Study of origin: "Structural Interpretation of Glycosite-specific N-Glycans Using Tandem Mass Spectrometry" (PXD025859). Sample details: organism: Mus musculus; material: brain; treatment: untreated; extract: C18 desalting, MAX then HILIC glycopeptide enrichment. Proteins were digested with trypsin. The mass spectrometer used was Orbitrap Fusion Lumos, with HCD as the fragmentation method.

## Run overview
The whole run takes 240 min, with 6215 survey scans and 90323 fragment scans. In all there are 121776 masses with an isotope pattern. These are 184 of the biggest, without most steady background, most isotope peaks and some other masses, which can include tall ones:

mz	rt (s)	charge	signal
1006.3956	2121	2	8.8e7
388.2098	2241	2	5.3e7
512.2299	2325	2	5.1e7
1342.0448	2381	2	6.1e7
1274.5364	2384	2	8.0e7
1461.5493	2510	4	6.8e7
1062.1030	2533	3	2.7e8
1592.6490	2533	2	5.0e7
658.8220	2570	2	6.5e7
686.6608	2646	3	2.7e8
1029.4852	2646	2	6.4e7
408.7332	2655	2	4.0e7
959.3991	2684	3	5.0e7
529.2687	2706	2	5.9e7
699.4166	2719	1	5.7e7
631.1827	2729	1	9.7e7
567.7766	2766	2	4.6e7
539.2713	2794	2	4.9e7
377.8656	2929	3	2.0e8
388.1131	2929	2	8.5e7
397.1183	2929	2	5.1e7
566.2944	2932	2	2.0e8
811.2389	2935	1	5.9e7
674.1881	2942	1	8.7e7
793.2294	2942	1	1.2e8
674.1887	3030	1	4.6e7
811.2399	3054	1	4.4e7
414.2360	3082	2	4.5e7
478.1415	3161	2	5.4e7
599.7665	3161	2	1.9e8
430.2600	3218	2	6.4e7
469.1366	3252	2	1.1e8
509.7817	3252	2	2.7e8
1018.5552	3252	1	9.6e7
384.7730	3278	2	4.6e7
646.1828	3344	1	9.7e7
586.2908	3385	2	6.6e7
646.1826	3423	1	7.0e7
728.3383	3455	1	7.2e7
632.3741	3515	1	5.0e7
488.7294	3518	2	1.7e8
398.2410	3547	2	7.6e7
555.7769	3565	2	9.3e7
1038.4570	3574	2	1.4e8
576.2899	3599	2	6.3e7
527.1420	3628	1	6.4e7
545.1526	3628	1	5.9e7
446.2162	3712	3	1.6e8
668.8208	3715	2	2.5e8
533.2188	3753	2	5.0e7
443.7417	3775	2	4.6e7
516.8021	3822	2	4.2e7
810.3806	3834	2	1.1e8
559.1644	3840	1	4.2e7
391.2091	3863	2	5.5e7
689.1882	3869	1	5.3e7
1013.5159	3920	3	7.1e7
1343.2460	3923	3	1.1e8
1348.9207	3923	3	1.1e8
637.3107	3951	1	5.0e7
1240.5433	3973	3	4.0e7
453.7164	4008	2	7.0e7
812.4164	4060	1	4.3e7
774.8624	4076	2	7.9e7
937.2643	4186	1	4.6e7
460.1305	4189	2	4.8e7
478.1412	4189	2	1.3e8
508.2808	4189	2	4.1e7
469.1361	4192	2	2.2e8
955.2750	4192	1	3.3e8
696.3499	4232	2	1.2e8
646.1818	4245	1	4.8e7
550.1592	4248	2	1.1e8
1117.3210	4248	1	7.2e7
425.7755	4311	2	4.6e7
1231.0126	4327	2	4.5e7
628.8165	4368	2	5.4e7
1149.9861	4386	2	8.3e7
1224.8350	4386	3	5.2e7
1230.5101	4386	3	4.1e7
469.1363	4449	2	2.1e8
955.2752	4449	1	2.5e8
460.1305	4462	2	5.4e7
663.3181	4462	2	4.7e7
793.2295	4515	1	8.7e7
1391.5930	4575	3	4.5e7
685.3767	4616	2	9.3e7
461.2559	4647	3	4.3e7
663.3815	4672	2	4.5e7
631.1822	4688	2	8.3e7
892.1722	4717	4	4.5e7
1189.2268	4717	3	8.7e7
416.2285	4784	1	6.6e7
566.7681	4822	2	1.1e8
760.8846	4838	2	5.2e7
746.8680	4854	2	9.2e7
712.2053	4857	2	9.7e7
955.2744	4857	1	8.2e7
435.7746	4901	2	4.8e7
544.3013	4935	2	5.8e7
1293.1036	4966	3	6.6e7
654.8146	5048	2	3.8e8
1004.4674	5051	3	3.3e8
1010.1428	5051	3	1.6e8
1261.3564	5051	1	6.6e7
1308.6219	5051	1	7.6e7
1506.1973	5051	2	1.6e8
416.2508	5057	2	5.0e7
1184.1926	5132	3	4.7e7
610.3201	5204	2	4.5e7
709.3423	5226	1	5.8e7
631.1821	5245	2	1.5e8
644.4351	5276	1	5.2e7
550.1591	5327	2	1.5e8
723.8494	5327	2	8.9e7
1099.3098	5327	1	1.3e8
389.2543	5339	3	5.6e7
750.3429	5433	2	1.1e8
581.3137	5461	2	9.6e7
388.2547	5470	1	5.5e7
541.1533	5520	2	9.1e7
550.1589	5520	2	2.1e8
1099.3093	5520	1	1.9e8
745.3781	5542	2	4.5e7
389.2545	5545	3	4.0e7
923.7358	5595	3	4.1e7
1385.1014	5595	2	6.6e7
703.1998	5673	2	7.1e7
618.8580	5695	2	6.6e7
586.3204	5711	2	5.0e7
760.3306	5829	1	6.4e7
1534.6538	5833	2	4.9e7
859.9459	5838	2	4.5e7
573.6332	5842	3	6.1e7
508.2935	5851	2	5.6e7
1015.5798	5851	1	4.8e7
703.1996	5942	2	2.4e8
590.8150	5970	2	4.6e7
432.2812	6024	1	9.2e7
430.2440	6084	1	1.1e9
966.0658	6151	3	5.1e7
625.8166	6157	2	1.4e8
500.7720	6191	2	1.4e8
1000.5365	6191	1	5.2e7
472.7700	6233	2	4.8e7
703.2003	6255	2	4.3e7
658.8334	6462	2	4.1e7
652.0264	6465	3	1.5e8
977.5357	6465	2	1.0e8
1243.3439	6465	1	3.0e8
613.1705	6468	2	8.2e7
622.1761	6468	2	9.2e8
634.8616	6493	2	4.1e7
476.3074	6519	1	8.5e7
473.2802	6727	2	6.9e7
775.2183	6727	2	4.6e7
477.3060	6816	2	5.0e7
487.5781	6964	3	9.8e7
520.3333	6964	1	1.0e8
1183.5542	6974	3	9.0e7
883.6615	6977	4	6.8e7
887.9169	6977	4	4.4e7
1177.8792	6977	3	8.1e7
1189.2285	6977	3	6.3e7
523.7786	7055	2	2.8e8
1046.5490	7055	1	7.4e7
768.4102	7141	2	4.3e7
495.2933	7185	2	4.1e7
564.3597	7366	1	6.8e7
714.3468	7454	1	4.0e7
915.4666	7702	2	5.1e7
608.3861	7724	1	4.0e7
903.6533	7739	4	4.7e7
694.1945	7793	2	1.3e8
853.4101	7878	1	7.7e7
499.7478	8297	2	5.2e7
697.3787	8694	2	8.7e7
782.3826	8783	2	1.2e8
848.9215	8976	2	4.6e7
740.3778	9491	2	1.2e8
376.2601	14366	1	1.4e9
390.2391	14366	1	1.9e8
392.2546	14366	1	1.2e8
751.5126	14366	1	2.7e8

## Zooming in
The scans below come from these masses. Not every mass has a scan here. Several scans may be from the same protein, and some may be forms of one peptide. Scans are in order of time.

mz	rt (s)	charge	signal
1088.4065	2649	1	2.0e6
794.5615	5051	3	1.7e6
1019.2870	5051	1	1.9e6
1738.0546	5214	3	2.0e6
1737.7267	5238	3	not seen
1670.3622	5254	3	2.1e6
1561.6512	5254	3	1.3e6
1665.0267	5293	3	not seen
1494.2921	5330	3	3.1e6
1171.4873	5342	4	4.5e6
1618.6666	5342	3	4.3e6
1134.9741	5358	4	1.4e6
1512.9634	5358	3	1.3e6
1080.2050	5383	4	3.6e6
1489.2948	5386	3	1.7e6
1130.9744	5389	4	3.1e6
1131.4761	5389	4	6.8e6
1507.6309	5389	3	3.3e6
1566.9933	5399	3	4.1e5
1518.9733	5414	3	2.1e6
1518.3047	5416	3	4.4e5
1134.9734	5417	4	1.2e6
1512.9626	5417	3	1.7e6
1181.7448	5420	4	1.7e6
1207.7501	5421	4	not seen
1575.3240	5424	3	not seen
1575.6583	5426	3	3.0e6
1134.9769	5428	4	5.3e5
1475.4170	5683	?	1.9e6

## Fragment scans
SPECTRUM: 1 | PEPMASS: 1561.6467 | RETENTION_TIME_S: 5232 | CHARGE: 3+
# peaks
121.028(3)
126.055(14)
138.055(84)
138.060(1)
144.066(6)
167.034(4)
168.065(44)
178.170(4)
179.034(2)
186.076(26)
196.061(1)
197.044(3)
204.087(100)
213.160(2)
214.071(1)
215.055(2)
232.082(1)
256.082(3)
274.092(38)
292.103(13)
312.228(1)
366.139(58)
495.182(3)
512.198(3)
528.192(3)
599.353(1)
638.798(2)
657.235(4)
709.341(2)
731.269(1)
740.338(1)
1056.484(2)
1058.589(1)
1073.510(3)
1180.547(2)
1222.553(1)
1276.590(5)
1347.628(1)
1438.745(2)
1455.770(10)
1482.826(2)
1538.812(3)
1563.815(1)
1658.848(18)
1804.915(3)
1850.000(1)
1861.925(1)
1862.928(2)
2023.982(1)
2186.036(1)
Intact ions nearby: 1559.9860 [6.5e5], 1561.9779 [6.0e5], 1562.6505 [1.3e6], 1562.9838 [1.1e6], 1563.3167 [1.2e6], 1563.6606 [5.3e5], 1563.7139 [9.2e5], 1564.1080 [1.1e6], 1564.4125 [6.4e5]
Proposed sequence: VLVAPPSEEANTTK carrying about 3227 Da of N-glycan of unsettled composition
Est. probability: 0.90
Protein: Excitatory amino acid transporter 2 (Slc1a2, P43006)
Peaks accounted for: 138.055 HexNAc fragment, 144.066 HexNAc fragment, 168.065 HexNAc-2H2O, 186.076 HexNAc-H2O, 204.087 HexNAc, 213.160 b2, 274.092 NeuAc-H2O, 292.103 NeuAc, 312.228 b3, 366.139 HexHexNAc, 512.198 HexHexNAcFuc, 528.192 Hex2HexNAc, 657.235 HexHexNAcNeuAc, 1056.484 y10-17, 1073.510 y10, 1455.770 Y0, 1658.848 Y1, 1804.915 Y1+Fuc, 1861.925 Y2, 1862.928 Y2 13C, 2023.982 Y3, 2186.036 Y4

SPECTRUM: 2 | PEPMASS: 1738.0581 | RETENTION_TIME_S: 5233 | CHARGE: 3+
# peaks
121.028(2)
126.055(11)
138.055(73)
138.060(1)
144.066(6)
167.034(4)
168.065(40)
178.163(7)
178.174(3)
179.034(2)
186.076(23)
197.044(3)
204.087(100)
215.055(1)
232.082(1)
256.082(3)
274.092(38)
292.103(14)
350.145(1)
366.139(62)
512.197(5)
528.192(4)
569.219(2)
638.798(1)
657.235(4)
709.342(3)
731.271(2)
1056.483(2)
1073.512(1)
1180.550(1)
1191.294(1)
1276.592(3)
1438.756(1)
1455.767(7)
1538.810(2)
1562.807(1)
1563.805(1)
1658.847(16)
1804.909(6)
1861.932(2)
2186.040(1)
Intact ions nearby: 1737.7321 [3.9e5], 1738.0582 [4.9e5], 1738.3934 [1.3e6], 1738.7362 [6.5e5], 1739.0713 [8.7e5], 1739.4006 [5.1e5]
Proposed sequence: no peptide assigned

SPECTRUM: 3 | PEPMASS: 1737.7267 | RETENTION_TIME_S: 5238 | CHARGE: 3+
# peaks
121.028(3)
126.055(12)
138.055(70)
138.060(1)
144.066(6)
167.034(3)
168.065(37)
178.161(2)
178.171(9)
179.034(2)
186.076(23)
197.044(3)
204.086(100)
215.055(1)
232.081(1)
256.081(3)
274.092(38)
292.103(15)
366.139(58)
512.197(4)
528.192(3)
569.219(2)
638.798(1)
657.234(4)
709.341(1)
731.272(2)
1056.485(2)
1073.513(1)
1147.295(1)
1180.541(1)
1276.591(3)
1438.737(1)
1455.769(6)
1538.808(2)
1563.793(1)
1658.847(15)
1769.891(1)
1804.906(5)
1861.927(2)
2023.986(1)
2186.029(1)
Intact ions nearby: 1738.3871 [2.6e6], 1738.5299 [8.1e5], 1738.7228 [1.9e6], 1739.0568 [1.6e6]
Proposed sequence: none found

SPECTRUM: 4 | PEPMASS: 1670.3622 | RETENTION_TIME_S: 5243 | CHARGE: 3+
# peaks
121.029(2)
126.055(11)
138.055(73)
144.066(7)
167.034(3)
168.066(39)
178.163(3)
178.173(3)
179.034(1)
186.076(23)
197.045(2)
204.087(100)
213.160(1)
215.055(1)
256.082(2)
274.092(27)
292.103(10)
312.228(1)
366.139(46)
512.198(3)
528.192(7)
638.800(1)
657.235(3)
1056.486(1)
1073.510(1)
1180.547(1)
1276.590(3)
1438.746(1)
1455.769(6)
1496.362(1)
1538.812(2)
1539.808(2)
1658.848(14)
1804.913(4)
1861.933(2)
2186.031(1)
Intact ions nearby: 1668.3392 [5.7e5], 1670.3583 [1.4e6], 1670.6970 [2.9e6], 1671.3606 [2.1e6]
Proposed sequence: VLVAPPSEEANTTK plus an N-glycan near 3551 Da; its composition is open, taking the precursor as the M+2 isotope peak
Est. probability: 0.90
Protein: Excitatory amino acid transporter 2 (Slc1a2, P43006)
Peaks accounted for: 138.055 HexNAc fragment, 144.066 HexNAc fragment, 168.066 HexNAc-2H2O, 186.076 HexNAc-H2O, 204.087 HexNAc, 213.160 b2, 274.092 NeuAc-H2O, 292.103 NeuAc, 312.228 b3, 366.139 HexHexNAc, 512.198 HexHexNAcFuc, 528.192 Hex2HexNAc, 657.235 HexHexNAcNeuAc, 1056.486 y10-17, 1073.510 y10, 1455.769 Y0, 1658.848 Y1, 1804.913 Y1+Fuc, 1861.933 Y2, 2186.031 Y4

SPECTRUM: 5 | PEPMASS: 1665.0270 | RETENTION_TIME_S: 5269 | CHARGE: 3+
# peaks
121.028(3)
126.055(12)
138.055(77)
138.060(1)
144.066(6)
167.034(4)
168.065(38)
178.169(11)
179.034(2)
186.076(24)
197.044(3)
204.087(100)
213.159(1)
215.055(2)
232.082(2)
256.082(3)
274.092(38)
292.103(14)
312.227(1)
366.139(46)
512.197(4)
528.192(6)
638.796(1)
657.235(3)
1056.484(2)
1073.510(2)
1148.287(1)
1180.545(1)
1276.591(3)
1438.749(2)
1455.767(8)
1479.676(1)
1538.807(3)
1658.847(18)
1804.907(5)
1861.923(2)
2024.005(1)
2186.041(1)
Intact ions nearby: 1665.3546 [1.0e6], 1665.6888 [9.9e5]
Proposed sequence: VLVAPPSEEANTTK plus an N-glycan near 3535 Da; its composition is open, taking the precursor as the M+2 isotope peak
Est. probability: 0.90
Protein: Excitatory amino acid transporter 2 (Slc1a2, P43006)
Peaks accounted for: 138.055 HexNAc fragment, 144.066 HexNAc fragment, 168.065 HexNAc-2H2O, 186.076 HexNAc-H2O, 204.087 HexNAc, 213.159 b2, 274.092 NeuAc-H2O, 292.103 NeuAc, 312.227 b3, 366.139 HexHexNAc, 512.197 HexHexNAcFuc, 528.192 Hex2HexNAc, 657.235 HexHexNAcNeuAc, 1056.484 y10-17, 1073.510 y10, 1455.767 Y0, 1658.847 Y1, 1804.907 Y1+Fuc, 1861.923 Y2, 2024.005 Y3, 2186.041 Y4

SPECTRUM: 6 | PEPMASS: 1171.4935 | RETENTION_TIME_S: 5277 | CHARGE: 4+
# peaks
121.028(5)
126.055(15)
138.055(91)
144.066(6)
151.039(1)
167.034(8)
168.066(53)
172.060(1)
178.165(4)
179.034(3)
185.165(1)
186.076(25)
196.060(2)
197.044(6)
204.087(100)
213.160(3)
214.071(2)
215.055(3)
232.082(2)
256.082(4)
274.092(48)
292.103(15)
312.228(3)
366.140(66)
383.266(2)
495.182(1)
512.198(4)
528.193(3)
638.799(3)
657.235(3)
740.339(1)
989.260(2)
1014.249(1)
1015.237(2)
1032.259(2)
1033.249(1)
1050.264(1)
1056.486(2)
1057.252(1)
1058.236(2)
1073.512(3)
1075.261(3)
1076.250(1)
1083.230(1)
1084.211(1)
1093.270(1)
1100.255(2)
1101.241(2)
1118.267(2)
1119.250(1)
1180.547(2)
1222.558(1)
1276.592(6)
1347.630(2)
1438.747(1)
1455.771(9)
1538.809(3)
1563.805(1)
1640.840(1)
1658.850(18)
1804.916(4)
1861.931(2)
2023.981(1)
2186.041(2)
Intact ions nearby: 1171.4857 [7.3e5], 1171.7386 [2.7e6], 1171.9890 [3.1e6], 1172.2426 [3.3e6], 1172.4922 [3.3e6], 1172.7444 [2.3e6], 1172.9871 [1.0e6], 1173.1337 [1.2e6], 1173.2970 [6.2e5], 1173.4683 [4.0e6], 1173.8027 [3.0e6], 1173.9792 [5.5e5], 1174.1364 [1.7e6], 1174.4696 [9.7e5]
Proposed sequence: VLVAPPSEEANTTK plus an N-glycan near 3227 Da; its composition is open
Est. probability: 0.90
Protein: Excitatory amino acid transporter 2 (Slc1a2, P43006)
Peaks accounted for: 138.055 HexNAc fragment, 144.066 HexNAc fragment, 168.066 HexNAc-2H2O, 185.165 a2, 186.076 HexNAc-H2O, 204.087 HexNAc, 213.160 b2, 274.092 NeuAc-H2O, 292.103 NeuAc, 312.228 b3, 366.140 HexHexNAc, 383.266 b4, 512.198 HexHexNAcFuc, 528.193 Hex2HexNAc, 657.235 HexHexNAcNeuAc, 1056.486 y10-17, 1073.512 y10, 1455.771 Y0, 1658.850 Y1, 1804.916 Y1+Fuc, 1861.931 Y2, 2023.981 Y3, 2186.041 Y4

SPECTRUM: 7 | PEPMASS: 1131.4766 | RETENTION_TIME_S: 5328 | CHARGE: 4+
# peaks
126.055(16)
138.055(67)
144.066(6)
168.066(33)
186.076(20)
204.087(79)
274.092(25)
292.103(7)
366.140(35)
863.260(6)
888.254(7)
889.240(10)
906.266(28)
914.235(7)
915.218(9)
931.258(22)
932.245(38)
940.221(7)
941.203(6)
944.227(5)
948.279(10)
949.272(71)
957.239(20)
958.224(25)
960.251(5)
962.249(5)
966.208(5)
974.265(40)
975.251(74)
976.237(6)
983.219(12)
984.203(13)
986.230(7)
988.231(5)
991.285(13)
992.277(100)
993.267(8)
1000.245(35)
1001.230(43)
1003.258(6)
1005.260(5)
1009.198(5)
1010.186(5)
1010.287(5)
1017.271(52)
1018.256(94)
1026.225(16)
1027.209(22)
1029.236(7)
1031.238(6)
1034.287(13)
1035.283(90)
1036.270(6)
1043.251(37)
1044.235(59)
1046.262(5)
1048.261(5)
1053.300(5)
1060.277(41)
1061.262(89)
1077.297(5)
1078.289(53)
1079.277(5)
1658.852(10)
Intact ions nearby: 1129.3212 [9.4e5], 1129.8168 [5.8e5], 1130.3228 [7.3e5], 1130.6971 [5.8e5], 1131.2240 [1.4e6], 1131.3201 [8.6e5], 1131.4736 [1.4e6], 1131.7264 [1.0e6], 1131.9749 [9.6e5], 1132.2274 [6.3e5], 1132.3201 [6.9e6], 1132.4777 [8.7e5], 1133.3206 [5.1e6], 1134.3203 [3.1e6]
Proposed sequence: no peptide assigned

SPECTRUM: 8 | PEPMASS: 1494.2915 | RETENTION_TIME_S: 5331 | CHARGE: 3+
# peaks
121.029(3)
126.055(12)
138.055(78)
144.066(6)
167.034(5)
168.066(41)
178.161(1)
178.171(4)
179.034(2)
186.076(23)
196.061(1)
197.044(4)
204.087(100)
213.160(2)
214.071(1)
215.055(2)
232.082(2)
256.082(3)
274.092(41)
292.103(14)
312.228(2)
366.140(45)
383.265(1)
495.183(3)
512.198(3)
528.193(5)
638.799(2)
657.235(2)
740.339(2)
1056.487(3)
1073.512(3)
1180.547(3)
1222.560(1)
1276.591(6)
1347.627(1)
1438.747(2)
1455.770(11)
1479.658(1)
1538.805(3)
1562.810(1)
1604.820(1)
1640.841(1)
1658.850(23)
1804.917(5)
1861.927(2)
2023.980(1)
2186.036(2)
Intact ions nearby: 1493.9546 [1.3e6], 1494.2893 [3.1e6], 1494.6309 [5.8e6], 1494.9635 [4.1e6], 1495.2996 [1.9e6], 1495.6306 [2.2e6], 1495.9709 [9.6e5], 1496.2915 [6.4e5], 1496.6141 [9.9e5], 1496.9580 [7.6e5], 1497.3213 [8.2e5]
Proposed sequence: VLVAPPSEEANTTK carrying about 3024 Da of N-glycan of unsettled composition, taking the precursor as the M+1 isotope peak
Est. probability: 0.90
Protein: Excitatory amino acid transporter 2 (Slc1a2, P43006)
Peaks accounted for: 138.055 HexNAc fragment, 144.066 HexNAc fragment, 168.066 HexNAc-2H2O, 186.076 HexNAc-H2O, 204.087 HexNAc, 213.160 b2, 274.092 NeuAc-H2O, 292.103 NeuAc, 312.228 b3, 366.140 HexHexNAc, 383.265 b4, 512.198 HexHexNAcFuc, 528.193 Hex2HexNAc, 657.235 HexHexNAcNeuAc, 1056.487 y10-17, 1073.512 y10, 1455.770 Y0, 1658.850 Y1, 1804.917 Y1+Fuc, 1861.927 Y2, 2023.980 Y3, 2186.036 Y4

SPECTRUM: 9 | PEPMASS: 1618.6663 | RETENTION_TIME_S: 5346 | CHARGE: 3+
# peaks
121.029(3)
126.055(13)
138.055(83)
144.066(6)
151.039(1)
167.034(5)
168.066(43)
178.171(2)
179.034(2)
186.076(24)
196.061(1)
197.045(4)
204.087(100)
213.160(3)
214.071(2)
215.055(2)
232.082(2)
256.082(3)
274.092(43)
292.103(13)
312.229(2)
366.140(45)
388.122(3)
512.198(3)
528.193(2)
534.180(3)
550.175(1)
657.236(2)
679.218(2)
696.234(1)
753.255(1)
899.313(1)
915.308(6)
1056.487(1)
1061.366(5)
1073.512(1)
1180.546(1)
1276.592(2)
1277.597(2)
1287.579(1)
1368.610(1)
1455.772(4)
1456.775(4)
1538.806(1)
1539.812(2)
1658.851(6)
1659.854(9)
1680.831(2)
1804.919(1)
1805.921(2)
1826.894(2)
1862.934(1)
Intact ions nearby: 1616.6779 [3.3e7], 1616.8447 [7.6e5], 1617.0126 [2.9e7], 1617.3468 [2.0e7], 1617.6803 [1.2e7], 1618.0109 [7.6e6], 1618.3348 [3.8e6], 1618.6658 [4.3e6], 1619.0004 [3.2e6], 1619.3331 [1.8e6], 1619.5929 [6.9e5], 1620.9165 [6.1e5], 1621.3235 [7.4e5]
Proposed sequence: VLVAPPSEEANTTK carrying about 3397 Da of N-glycan of unsettled composition, taking the precursor as the M+1 isotope peak
Est. probability: 0.90
Protein: Excitatory amino acid transporter 2 (Slc1a2, P43006)
Peaks accounted for: 138.055 HexNAc fragment, 144.066 HexNAc fragment, 168.066 HexNAc-2H2O, 186.076 HexNAc-H2O, 204.087 HexNAc, 213.160 b2, 274.092 NeuAc-H2O, 292.103 NeuAc, 312.229 b3, 366.140 HexHexNAc, 512.198 HexHexNAcFuc, 528.193 Hex2HexNAc, 657.236 HexHexNAcNeuAc, 1056.487 y10-17, 1073.512 y10, 1455.772 Y0, 1456.775 Y0 13C, 1658.851 Y1, 1659.854 Y1 13C, 1804.919 Y1+Fuc, 1805.921 Y1+Fuc 13C

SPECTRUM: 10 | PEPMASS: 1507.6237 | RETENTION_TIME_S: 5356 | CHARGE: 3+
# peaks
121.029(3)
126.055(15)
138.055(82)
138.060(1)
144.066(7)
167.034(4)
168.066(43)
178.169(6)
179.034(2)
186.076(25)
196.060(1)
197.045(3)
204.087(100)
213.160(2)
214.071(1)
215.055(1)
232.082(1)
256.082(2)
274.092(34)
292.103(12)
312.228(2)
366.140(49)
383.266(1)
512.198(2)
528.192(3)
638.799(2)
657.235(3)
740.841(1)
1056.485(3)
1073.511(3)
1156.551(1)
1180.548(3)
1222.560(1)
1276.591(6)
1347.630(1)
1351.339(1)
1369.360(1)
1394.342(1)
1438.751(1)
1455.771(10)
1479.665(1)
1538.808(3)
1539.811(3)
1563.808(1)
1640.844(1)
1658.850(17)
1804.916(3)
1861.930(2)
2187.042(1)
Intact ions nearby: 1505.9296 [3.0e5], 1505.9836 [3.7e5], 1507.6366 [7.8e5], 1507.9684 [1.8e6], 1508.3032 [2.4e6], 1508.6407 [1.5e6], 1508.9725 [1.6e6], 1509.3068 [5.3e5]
Proposed sequence: VLVAPPSEEANTTK, glycosylated (about 3065 Da of glycan, composition uncertain)
Est. probability: 0.90
Protein: Excitatory amino acid transporter 2 (Slc1a2, P43006)
Peaks accounted for: 138.055 HexNAc fragment, 144.066 HexNAc fragment, 168.066 HexNAc-2H2O, 186.076 HexNAc-H2O, 204.087 HexNAc, 213.160 b2, 274.092 NeuAc-H2O, 292.103 NeuAc, 312.228 b3, 366.140 HexHexNAc, 383.266 b4, 512.198 HexHexNAcFuc, 528.192 Hex2HexNAc, 657.235 HexHexNAcNeuAc, 1056.485 y10-17, 1073.511 y10, 1455.771 Y0, 1658.850 Y1, 1804.916 Y1+Fuc, 1861.930 Y2

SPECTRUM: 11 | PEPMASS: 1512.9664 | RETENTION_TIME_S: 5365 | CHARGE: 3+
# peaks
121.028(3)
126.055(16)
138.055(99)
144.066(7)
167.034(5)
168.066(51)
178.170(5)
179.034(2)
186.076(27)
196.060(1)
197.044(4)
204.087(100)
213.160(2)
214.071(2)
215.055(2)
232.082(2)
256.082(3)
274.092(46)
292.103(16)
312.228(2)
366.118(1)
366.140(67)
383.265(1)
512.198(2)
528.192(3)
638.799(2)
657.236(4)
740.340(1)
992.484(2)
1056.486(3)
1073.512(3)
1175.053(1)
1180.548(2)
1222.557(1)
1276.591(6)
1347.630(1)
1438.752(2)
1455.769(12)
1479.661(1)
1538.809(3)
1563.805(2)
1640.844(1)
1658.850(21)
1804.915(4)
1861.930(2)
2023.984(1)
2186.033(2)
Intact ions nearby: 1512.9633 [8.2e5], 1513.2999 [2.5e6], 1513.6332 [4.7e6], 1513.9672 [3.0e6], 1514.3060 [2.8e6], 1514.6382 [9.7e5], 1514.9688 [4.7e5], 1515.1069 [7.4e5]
Proposed sequence: VLVAPPSEEAN(+3081.09)TTK
Est. probability: 0.90
Protein: Excitatory amino acid transporter 2 (Slc1a2, P43006)
Peaks accounted for: 138.055 HexNAc fragment, 144.066 HexNAc fragment, 168.066 HexNAc-2H2O, 186.076 HexNAc-H2O, 204.087 HexNAc, 213.160 b2, 274.092 NeuAc-H2O, 292.103 NeuAc, 312.228 b3, 366.140 HexHexNAc, 383.265 b4, 512.198 HexHexNAcFuc, 528.192 Hex2HexNAc, 657.236 HexHexNAcNeuAc, 1056.486 y10-17, 1073.512 y10, 1455.769 Y0, 1658.850 Y1, 1804.915 Y1+Fuc, 1861.930 Y2, 2023.984 Y3, 2186.033 Y4

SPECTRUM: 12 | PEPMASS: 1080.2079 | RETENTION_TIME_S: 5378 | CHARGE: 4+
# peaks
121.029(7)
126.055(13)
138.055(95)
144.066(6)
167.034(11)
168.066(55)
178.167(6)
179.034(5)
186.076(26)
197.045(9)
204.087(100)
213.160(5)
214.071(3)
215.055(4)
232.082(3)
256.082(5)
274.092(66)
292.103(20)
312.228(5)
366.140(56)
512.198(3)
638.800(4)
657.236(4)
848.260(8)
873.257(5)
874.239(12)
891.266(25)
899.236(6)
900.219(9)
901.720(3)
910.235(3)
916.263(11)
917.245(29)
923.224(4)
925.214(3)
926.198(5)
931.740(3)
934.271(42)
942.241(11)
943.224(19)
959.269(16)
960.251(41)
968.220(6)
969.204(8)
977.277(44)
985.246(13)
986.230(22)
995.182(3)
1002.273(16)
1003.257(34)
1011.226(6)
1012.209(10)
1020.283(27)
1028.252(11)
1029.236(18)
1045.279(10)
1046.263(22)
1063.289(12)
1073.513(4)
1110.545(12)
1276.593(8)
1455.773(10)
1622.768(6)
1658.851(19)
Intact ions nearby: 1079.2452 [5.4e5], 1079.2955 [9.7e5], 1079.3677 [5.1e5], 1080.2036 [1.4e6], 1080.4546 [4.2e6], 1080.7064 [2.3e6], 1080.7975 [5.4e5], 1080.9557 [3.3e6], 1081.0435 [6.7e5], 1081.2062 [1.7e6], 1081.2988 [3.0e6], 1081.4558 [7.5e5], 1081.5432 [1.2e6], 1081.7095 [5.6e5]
Proposed sequence: VLVAPPSEEANTTK with an N-glycan of about 2862 Da, composition not settled
Est. probability: 0.90
Protein: Excitatory amino acid transporter 2 (Slc1a2, P43006)
Peaks accounted for: 138.055 HexNAc fragment, 144.066 HexNAc fragment, 168.066 HexNAc-2H2O, 186.076 HexNAc-H2O, 204.087 HexNAc, 213.160 b2, 274.092 NeuAc-H2O, 292.103 NeuAc, 312.228 b3, 366.140 HexHexNAc, 512.198 HexHexNAcFuc, 657.236 HexHexNAcNeuAc, 1073.513 y10, 1455.773 Y0, 1658.851 Y1

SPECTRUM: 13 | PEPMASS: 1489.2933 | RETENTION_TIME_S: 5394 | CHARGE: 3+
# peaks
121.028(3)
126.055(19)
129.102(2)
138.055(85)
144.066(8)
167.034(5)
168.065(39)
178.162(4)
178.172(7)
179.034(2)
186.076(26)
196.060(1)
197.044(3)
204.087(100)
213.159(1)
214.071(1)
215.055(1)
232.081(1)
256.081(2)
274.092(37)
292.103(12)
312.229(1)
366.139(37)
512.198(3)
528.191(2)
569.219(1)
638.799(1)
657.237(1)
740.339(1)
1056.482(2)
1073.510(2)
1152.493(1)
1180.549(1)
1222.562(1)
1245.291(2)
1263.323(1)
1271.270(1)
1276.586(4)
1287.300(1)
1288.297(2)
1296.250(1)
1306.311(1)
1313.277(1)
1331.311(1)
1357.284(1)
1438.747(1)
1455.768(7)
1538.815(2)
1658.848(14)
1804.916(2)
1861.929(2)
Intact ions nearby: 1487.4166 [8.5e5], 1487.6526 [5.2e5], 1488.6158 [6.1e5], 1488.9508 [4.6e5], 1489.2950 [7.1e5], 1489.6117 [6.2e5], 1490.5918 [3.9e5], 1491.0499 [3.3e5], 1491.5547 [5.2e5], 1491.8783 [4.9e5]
Proposed sequence: VLVAPPSEEANTTK, glycosylated (about 3010 Da of glycan, composition uncertain)
Est. probability: 0.90
Protein: Excitatory amino acid transporter 2 (Slc1a2, P43006)
Peaks accounted for: 129.102 y1-18, 138.055 HexNAc fragment, 144.066 HexNAc fragment, 168.065 HexNAc-2H2O, 186.076 HexNAc-H2O, 204.087 HexNAc, 213.159 b2, 312.229 b3, 366.139 HexHexNAc, 512.198 HexHexNAcFuc, 528.191 Hex2HexNAc, 1056.482 y10-17, 1073.510 y10, 1455.768 Y0, 1658.848 Y1, 1804.916 Y1+Fuc, 1861.929 Y2

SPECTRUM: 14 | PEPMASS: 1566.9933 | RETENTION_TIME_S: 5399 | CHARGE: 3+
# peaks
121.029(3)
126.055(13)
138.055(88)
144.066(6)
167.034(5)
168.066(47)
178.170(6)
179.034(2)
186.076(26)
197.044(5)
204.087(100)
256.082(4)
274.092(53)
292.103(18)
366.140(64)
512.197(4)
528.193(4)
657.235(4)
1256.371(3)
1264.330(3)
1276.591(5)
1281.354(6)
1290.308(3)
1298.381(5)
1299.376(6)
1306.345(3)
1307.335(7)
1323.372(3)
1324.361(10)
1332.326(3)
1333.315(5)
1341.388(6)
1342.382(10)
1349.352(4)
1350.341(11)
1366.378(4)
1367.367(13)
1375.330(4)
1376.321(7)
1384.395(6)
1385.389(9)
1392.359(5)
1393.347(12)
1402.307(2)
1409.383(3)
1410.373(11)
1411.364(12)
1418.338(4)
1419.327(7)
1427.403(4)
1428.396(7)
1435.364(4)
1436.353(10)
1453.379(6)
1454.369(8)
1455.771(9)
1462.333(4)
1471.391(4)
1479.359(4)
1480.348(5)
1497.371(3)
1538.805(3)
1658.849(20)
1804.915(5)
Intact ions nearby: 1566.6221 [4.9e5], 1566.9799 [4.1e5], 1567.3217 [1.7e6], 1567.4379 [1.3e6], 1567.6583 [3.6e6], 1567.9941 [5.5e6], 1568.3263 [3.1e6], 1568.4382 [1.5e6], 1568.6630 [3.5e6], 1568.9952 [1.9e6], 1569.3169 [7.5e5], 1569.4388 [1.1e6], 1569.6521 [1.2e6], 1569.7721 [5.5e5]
Proposed sequence: unidentified

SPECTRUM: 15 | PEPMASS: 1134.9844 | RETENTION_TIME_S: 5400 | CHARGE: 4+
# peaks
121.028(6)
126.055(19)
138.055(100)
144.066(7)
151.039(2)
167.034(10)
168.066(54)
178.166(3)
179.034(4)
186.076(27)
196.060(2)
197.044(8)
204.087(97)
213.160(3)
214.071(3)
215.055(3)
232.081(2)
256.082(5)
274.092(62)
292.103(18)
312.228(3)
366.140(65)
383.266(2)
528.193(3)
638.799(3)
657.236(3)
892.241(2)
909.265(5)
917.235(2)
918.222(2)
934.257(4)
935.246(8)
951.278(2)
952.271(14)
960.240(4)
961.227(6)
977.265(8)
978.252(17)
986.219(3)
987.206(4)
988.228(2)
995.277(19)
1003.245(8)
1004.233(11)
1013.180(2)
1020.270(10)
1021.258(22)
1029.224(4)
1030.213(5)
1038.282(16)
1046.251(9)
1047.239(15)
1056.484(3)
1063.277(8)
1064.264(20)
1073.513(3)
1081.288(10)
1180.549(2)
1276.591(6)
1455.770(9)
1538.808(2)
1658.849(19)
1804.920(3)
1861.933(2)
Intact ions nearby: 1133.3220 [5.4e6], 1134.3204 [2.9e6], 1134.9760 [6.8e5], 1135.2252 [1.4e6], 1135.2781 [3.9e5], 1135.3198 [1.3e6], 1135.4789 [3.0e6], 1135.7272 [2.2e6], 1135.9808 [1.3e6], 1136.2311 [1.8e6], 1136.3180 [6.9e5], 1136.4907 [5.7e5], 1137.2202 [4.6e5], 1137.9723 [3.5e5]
Proposed sequence: VLVAPPSEEANTTK plus an N-glycan near 3081 Da; its composition is open
Est. probability: 0.90
Protein: Excitatory amino acid transporter 2 (Slc1a2, P43006)
Peaks accounted for: 138.055 HexNAc fragment, 144.066 HexNAc fragment, 168.066 HexNAc-2H2O, 186.076 HexNAc-H2O, 204.087 HexNAc, 213.160 b2, 274.092 NeuAc-H2O, 292.103 NeuAc, 312.228 b3, 366.140 HexHexNAc, 383.266 b4, 528.193 Hex2HexNAc, 657.236 HexHexNAcNeuAc, 1056.484 y10-17, 1073.513 y10, 1455.770 Y0, 1658.849 Y1, 1804.920 Y1+Fuc, 1861.933 Y2

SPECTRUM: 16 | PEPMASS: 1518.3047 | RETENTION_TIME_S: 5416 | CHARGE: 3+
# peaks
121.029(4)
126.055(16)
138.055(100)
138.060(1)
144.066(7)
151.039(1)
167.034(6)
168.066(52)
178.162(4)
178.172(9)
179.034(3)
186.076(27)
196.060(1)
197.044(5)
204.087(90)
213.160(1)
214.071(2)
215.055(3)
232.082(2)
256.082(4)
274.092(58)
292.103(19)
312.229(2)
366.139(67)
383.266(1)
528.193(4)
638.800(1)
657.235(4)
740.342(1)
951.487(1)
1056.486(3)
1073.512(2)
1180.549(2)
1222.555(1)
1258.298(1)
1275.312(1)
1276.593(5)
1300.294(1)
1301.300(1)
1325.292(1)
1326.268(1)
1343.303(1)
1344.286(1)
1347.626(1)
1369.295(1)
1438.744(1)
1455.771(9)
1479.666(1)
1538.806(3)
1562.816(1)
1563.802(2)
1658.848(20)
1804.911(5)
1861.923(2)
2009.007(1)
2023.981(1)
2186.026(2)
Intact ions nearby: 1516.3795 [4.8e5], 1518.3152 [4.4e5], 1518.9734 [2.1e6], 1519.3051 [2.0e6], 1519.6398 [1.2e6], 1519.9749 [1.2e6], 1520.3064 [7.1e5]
Proposed sequence: VLVAPPSEEANTTK carrying about 3097 Da of N-glycan of unsettled composition
Est. probability: 0.90
Protein: Excitatory amino acid transporter 2 (Slc1a2, P43006)
Peaks accounted for: 138.055 HexNAc fragment, 144.066 HexNAc fragment, 168.066 HexNAc-2H2O, 186.076 HexNAc-H2O, 204.087 HexNAc, 213.160 b2, 274.092 NeuAc-H2O, 292.103 NeuAc, 312.229 b3, 366.139 HexHexNAc, 383.266 b4, 528.193 Hex2HexNAc, 657.235 HexHexNAcNeuAc, 1056.486 y10-17, 1073.512 y10, 1455.771 Y0, 1658.848 Y1, 1861.923 Y2, 2023.981 Y3, 2186.026 Y4

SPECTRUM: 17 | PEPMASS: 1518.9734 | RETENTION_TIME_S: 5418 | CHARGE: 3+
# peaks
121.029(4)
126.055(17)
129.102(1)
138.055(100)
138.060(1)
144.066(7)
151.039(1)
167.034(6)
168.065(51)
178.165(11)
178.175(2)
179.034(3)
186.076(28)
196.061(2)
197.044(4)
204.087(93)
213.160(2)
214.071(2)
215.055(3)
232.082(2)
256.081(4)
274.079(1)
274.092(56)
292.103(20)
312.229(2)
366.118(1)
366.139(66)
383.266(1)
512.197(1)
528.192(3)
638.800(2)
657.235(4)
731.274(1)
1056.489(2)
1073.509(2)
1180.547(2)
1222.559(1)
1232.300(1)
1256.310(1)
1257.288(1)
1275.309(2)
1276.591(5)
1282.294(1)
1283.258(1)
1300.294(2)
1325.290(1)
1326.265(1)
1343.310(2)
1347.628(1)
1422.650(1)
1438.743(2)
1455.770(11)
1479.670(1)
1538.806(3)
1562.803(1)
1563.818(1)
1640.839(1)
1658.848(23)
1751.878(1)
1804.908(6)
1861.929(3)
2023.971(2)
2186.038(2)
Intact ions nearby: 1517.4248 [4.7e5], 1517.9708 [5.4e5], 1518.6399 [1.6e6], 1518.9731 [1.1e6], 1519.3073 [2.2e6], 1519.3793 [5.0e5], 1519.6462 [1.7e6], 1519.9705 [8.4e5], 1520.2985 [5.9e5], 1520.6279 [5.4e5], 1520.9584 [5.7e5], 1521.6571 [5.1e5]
Proposed sequence: VLVAPPSEEANTTK with an N-glycan of about 3098 Da, composition not settled, taking the precursor as the M+1 isotope peak
Est. probability: 0.90
Protein: Excitatory amino acid transporter 2 (Slc1a2, P43006)
Peaks accounted for: 129.102 y1-18, 138.055 HexNAc fragment, 144.066 HexNAc fragment, 168.065 HexNAc-2H2O, 186.076 HexNAc-H2O, 204.087 HexNAc, 213.160 b2, 274.092 NeuAc-H2O, 292.103 NeuAc, 312.229 b3, 366.139 HexHexNAc, 383.266 b4, 512.197 HexHexNAcFuc, 528.192 Hex2HexNAc, 657.235 HexHexNAcNeuAc, 1056.489 y10-17, 1073.509 y10, 1455.770 Y0, 1658.848 Y1, 1804.908 Y1+Fuc, 1861.929 Y2, 2023.971 Y3, 2186.038 Y4

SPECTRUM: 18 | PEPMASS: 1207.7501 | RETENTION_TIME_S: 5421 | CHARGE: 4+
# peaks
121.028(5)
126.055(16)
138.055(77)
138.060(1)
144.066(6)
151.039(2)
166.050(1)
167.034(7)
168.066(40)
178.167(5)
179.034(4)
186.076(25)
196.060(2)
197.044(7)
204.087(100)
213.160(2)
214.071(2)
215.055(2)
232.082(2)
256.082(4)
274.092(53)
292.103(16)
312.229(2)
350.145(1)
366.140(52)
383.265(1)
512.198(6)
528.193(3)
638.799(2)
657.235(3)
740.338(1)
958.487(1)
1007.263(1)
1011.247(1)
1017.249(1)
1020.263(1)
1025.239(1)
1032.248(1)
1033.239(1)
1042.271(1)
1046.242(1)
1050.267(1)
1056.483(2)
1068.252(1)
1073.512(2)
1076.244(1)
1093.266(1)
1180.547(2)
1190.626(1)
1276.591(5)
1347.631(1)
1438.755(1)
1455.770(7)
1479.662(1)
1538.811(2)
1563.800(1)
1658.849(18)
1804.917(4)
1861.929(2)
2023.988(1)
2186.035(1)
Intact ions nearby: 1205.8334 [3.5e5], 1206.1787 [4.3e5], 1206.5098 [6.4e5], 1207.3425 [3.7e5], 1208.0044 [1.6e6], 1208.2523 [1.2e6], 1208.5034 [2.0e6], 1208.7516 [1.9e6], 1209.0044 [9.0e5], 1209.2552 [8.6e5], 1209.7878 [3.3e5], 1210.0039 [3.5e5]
Proposed sequence: VLVAPPSEEAN(+3372.19)TTK
Est. probability: 0.90
Protein: Excitatory amino acid transporter 2 (Slc1a2, P43006)
Peaks accounted for: 138.055 HexNAc fragment, 144.066 HexNAc fragment, 168.066 HexNAc-2H2O, 186.076 HexNAc-H2O, 204.087 HexNAc, 213.160 b2, 274.092 NeuAc-H2O, 292.103 NeuAc, 312.229 b3, 366.140 HexHexNAc, 383.265 b4, 512.198 HexHexNAcFuc, 528.193 Hex2HexNAc, 657.235 HexHexNAcNeuAc, 1056.483 y10-17, 1073.512 y10, 1190.626 b12-18, 1455.770 Y0, 1658.849 Y1, 1804.917 Y1+Fuc, 1861.929 Y2, 2023.988 Y3, 2186.035 Y4

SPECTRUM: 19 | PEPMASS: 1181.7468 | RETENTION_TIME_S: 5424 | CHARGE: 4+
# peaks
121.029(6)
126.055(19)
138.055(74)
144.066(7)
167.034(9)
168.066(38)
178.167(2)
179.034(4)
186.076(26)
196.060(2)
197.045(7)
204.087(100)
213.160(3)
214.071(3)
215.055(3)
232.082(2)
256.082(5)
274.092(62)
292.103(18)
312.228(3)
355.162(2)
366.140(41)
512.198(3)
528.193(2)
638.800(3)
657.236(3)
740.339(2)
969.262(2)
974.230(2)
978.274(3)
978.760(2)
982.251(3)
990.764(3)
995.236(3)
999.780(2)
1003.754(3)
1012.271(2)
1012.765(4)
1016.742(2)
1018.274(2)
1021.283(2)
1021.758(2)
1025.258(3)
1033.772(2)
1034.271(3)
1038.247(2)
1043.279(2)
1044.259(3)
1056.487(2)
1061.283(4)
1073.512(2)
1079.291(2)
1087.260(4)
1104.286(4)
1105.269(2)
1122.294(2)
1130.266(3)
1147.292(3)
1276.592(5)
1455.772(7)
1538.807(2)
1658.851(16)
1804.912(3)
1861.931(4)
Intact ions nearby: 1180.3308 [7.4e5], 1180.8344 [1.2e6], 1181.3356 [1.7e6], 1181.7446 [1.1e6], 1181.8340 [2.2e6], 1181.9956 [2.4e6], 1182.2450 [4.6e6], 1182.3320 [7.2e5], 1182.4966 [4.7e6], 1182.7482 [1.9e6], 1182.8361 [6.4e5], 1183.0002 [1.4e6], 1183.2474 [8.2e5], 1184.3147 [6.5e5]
Proposed sequence: VLVAPPSEEANTTK carrying about 3268 Da of N-glycan of unsettled composition
Est. probability: 0.90
Protein: Excitatory amino acid transporter 2 (Slc1a2, P43006)
Peaks accounted for: 138.055 HexNAc fragment, 144.066 HexNAc fragment, 168.066 HexNAc-2H2O, 186.076 HexNAc-H2O, 204.087 HexNAc, 213.160 b2, 274.092 NeuAc-H2O, 292.103 NeuAc, 312.228 b3, 366.140 HexHexNAc, 512.198 HexHexNAcFuc, 528.193 Hex2HexNAc, 657.236 HexHexNAcNeuAc, 1056.487 y10-17, 1073.512 y10, 1455.772 Y0, 1658.851 Y1, 1804.912 Y1+Fuc, 1861.931 Y2

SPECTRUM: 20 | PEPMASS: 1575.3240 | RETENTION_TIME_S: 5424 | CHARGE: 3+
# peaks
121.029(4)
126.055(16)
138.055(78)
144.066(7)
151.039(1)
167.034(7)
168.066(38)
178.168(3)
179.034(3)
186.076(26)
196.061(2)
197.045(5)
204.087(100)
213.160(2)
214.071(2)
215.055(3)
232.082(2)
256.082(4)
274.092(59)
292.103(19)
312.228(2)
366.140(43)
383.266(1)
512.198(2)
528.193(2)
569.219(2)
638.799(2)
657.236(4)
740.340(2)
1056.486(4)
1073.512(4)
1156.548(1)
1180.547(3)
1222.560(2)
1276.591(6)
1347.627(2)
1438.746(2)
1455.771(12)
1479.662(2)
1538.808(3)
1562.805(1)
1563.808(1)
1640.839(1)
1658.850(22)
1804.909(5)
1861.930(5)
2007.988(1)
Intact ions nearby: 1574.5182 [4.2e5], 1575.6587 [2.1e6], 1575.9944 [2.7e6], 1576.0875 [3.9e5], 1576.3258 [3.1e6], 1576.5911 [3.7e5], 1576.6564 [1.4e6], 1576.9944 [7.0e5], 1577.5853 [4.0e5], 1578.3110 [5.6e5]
Proposed sequence: VLVAPPSEEANTTK carrying about 3268 Da of N-glycan of unsettled composition
Est. probability: 0.90
Protein: Excitatory amino acid transporter 2 (Slc1a2, P43006)
Peaks accounted for: 138.055 HexNAc fragment, 144.066 HexNAc fragment, 168.066 HexNAc-2H2O, 186.076 HexNAc-H2O, 204.087 HexNAc, 213.160 b2, 274.092 NeuAc-H2O, 292.103 NeuAc, 312.228 b3, 366.140 HexHexNAc, 383.266 b4, 512.198 HexHexNAcFuc, 528.193 Hex2HexNAc, 657.236 HexHexNAcNeuAc, 1056.486 y10-17, 1073.512 y10, 1455.771 Y0, 1658.850 Y1, 1804.909 Y1+Fuc, 1861.930 Y2, 2007.988 Y2+Fuc

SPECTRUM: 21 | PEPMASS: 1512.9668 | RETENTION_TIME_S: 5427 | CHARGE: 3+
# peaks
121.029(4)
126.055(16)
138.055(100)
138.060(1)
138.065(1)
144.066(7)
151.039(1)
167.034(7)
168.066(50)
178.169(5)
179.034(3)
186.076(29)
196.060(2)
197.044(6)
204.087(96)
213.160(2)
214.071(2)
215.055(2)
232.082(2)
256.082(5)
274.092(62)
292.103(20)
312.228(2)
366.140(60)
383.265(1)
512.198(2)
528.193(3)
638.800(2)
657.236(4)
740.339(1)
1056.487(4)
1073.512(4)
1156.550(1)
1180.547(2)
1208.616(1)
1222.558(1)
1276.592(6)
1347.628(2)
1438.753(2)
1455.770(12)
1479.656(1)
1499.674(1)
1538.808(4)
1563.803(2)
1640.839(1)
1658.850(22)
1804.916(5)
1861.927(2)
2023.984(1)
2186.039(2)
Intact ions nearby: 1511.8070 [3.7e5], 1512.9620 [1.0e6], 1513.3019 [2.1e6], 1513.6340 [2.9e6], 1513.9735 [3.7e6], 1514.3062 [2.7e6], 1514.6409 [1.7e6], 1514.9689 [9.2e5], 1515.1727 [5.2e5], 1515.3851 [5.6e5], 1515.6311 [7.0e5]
Proposed sequence: VLVAPPSEEAN(+3081.09)TTK
Est. probability: 0.90
Protein: Excitatory amino acid transporter 2 (Slc1a2, P43006)
Peaks accounted for: 138.055 HexNAc fragment, 144.066 HexNAc fragment, 168.066 HexNAc-2H2O, 186.076 HexNAc-H2O, 204.087 HexNAc, 213.160 b2, 274.092 NeuAc-H2O, 292.103 NeuAc, 312.228 b3, 366.140 HexHexNAc, 383.265 b4, 512.198 HexHexNAcFuc, 528.193 Hex2HexNAc, 657.236 HexHexNAcNeuAc, 1056.487 y10-17, 1073.512 y10, 1208.616 b12, 1455.770 Y0, 1658.850 Y1, 1804.916 Y1+Fuc, 1861.927 Y2, 2023.984 Y3, 2186.039 Y4

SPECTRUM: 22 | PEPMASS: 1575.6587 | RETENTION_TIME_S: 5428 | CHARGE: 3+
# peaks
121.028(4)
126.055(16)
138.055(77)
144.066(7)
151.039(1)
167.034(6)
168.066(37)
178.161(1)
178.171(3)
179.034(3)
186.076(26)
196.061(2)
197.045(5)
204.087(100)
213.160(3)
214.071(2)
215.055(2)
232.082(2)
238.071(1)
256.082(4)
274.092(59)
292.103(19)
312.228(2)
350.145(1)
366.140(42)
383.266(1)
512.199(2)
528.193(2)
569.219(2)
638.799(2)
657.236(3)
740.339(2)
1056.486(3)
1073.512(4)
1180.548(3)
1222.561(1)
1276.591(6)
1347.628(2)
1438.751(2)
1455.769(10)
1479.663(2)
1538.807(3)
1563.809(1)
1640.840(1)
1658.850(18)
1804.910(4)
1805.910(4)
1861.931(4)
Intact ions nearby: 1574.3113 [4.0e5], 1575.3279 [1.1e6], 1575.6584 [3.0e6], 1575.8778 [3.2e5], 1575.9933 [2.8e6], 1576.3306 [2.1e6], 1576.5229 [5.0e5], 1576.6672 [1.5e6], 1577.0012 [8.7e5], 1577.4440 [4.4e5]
Proposed sequence: VLVAPPSEEANTTK plus an N-glycan near 3268 Da; its composition is open, taking the precursor as the M+1 isotope peak
Est. probability: 0.90
Protein: Excitatory amino acid transporter 2 (Slc1a2, P43006)
Peaks accounted for: 138.055 HexNAc fragment, 144.066 HexNAc fragment, 168.066 HexNAc-2H2O, 186.076 HexNAc-H2O, 204.087 HexNAc, 213.160 b2, 274.092 NeuAc-H2O, 292.103 NeuAc, 312.228 b3, 366.140 HexHexNAc, 383.266 b4, 512.199 HexHexNAcFuc, 528.193 Hex2HexNAc, 657.236 HexHexNAcNeuAc, 1056.486 y10-17, 1073.512 y10, 1455.769 Y0, 1658.850 Y1, 1804.910 Y1+Fuc, 1805.910 Y1+Fuc 13C, 1861.931 Y2

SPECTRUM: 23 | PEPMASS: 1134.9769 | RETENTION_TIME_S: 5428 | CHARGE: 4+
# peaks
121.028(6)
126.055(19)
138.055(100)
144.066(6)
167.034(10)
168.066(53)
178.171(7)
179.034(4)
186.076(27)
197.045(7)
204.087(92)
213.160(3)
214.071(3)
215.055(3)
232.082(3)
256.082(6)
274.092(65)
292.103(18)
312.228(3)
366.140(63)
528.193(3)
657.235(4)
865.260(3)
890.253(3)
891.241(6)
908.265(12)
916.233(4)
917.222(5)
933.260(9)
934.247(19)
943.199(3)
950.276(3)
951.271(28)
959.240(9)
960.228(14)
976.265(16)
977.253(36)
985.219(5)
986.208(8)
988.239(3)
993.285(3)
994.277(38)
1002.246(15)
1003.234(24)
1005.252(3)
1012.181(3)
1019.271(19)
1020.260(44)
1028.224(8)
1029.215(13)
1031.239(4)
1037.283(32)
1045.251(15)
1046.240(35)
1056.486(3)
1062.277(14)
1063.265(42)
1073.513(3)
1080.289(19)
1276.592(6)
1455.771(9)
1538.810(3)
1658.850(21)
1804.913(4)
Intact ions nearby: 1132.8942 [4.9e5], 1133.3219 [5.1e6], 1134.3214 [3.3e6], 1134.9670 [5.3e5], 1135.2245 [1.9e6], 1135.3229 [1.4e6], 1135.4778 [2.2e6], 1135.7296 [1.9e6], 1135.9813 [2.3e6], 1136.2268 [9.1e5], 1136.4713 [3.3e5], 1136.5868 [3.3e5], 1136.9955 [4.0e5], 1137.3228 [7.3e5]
Proposed sequence: VLVAPPSEEAN(+3081.09)TTK
Est. probability: 0.90
Protein: Excitatory amino acid transporter 2 (Slc1a2, P43006)
Peaks accounted for: 138.055 HexNAc fragment, 144.066 HexNAc fragment, 168.066 HexNAc-2H2O, 186.076 HexNAc-H2O, 204.087 HexNAc, 213.160 b2, 274.092 NeuAc-H2O, 292.103 NeuAc, 312.228 b3, 366.140 HexHexNAc, 528.193 Hex2HexNAc, 657.235 HexHexNAcNeuAc, 1056.486 y10-17, 1073.513 y10, 1455.771 Y0, 1658.850 Y1, 1804.913 Y1+Fuc

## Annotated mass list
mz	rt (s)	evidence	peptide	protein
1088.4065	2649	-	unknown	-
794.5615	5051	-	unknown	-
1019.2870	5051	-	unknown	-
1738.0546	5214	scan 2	unknown	-
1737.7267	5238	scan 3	unknown	-
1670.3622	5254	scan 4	VLVAPPSEEANTTK, glycosylated (about 3551 Da of glycan, composition uncertain), taking the precursor as the M+2 isotope peak	Slc1a2
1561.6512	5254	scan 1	VLVAPPSEEANTTK carrying about 3227 Da of N-glycan of unsettled composition	Slc1a2
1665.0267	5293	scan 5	VLVAPPSEEANTTK, glycosylated (about 3535 Da of glycan, composition uncertain), taking the precursor as the M+2 isotope peak	Slc1a2
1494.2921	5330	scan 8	VLVAPPSEEANTTK plus an N-glycan near 3024 Da; its composition is open, taking the precursor as the M+1 isotope peak	Slc1a2
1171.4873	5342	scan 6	VLVAPPSEEANTTK carrying about 3227 Da of N-glycan of unsettled composition	Slc1a2
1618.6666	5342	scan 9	VLVAPPSEEANTTK, glycosylated (about 3397 Da of glycan, composition uncertain), taking the precursor as the M+1 isotope peak	Slc1a2
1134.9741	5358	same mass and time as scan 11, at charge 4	VLVAPPSEEAN(+3081.09)TTK	Slc1a2
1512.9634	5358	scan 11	VLVAPPSEEAN(+3081.09)TTK	Slc1a2
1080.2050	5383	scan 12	VLVAPPSEEANTTK, glycosylated (about 2862 Da of glycan, composition uncertain)	Slc1a2
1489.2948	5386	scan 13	VLVAPPSEEANTTK carrying about 3010 Da of N-glycan of unsettled composition	Slc1a2
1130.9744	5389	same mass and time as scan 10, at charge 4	VLVAPPSEEANTTK plus an N-glycan near 3065 Da; its composition is open	Slc1a2
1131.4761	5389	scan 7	unknown	-
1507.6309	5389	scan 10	VLVAPPSEEANTTK plus an N-glycan near 3065 Da; its composition is open	Slc1a2
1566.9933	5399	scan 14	unknown	-
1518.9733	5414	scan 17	VLVAPPSEEANTTK, glycosylated (about 3098 Da of glycan, composition uncertain), taking the precursor as the M+1 isotope peak	Slc1a2
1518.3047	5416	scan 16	VLVAPPSEEANTTK plus an N-glycan near 3097 Da; its composition is open	Slc1a2
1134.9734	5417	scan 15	VLVAPPSEEANTTK carrying about 3081 Da of N-glycan of unsettled composition	Slc1a2
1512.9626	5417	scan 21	VLVAPPSEEAN(+3081.09)TTK	Slc1a2
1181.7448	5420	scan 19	VLVAPPSEEANTTK plus an N-glycan near 3268 Da; its composition is open	Slc1a2
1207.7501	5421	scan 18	VLVAPPSEEAN(+3372.19)TTK	Slc1a2
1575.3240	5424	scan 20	VLVAPPSEEANTTK, glycosylated (about 3268 Da of glycan, composition uncertain)	Slc1a2
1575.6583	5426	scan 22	VLVAPPSEEANTTK carrying about 3268 Da of N-glycan of unsettled composition, taking the precursor as the M+1 isotope peak	Slc1a2
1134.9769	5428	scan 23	VLVAPPSEEAN(+3081.09)TTK	Slc1a2
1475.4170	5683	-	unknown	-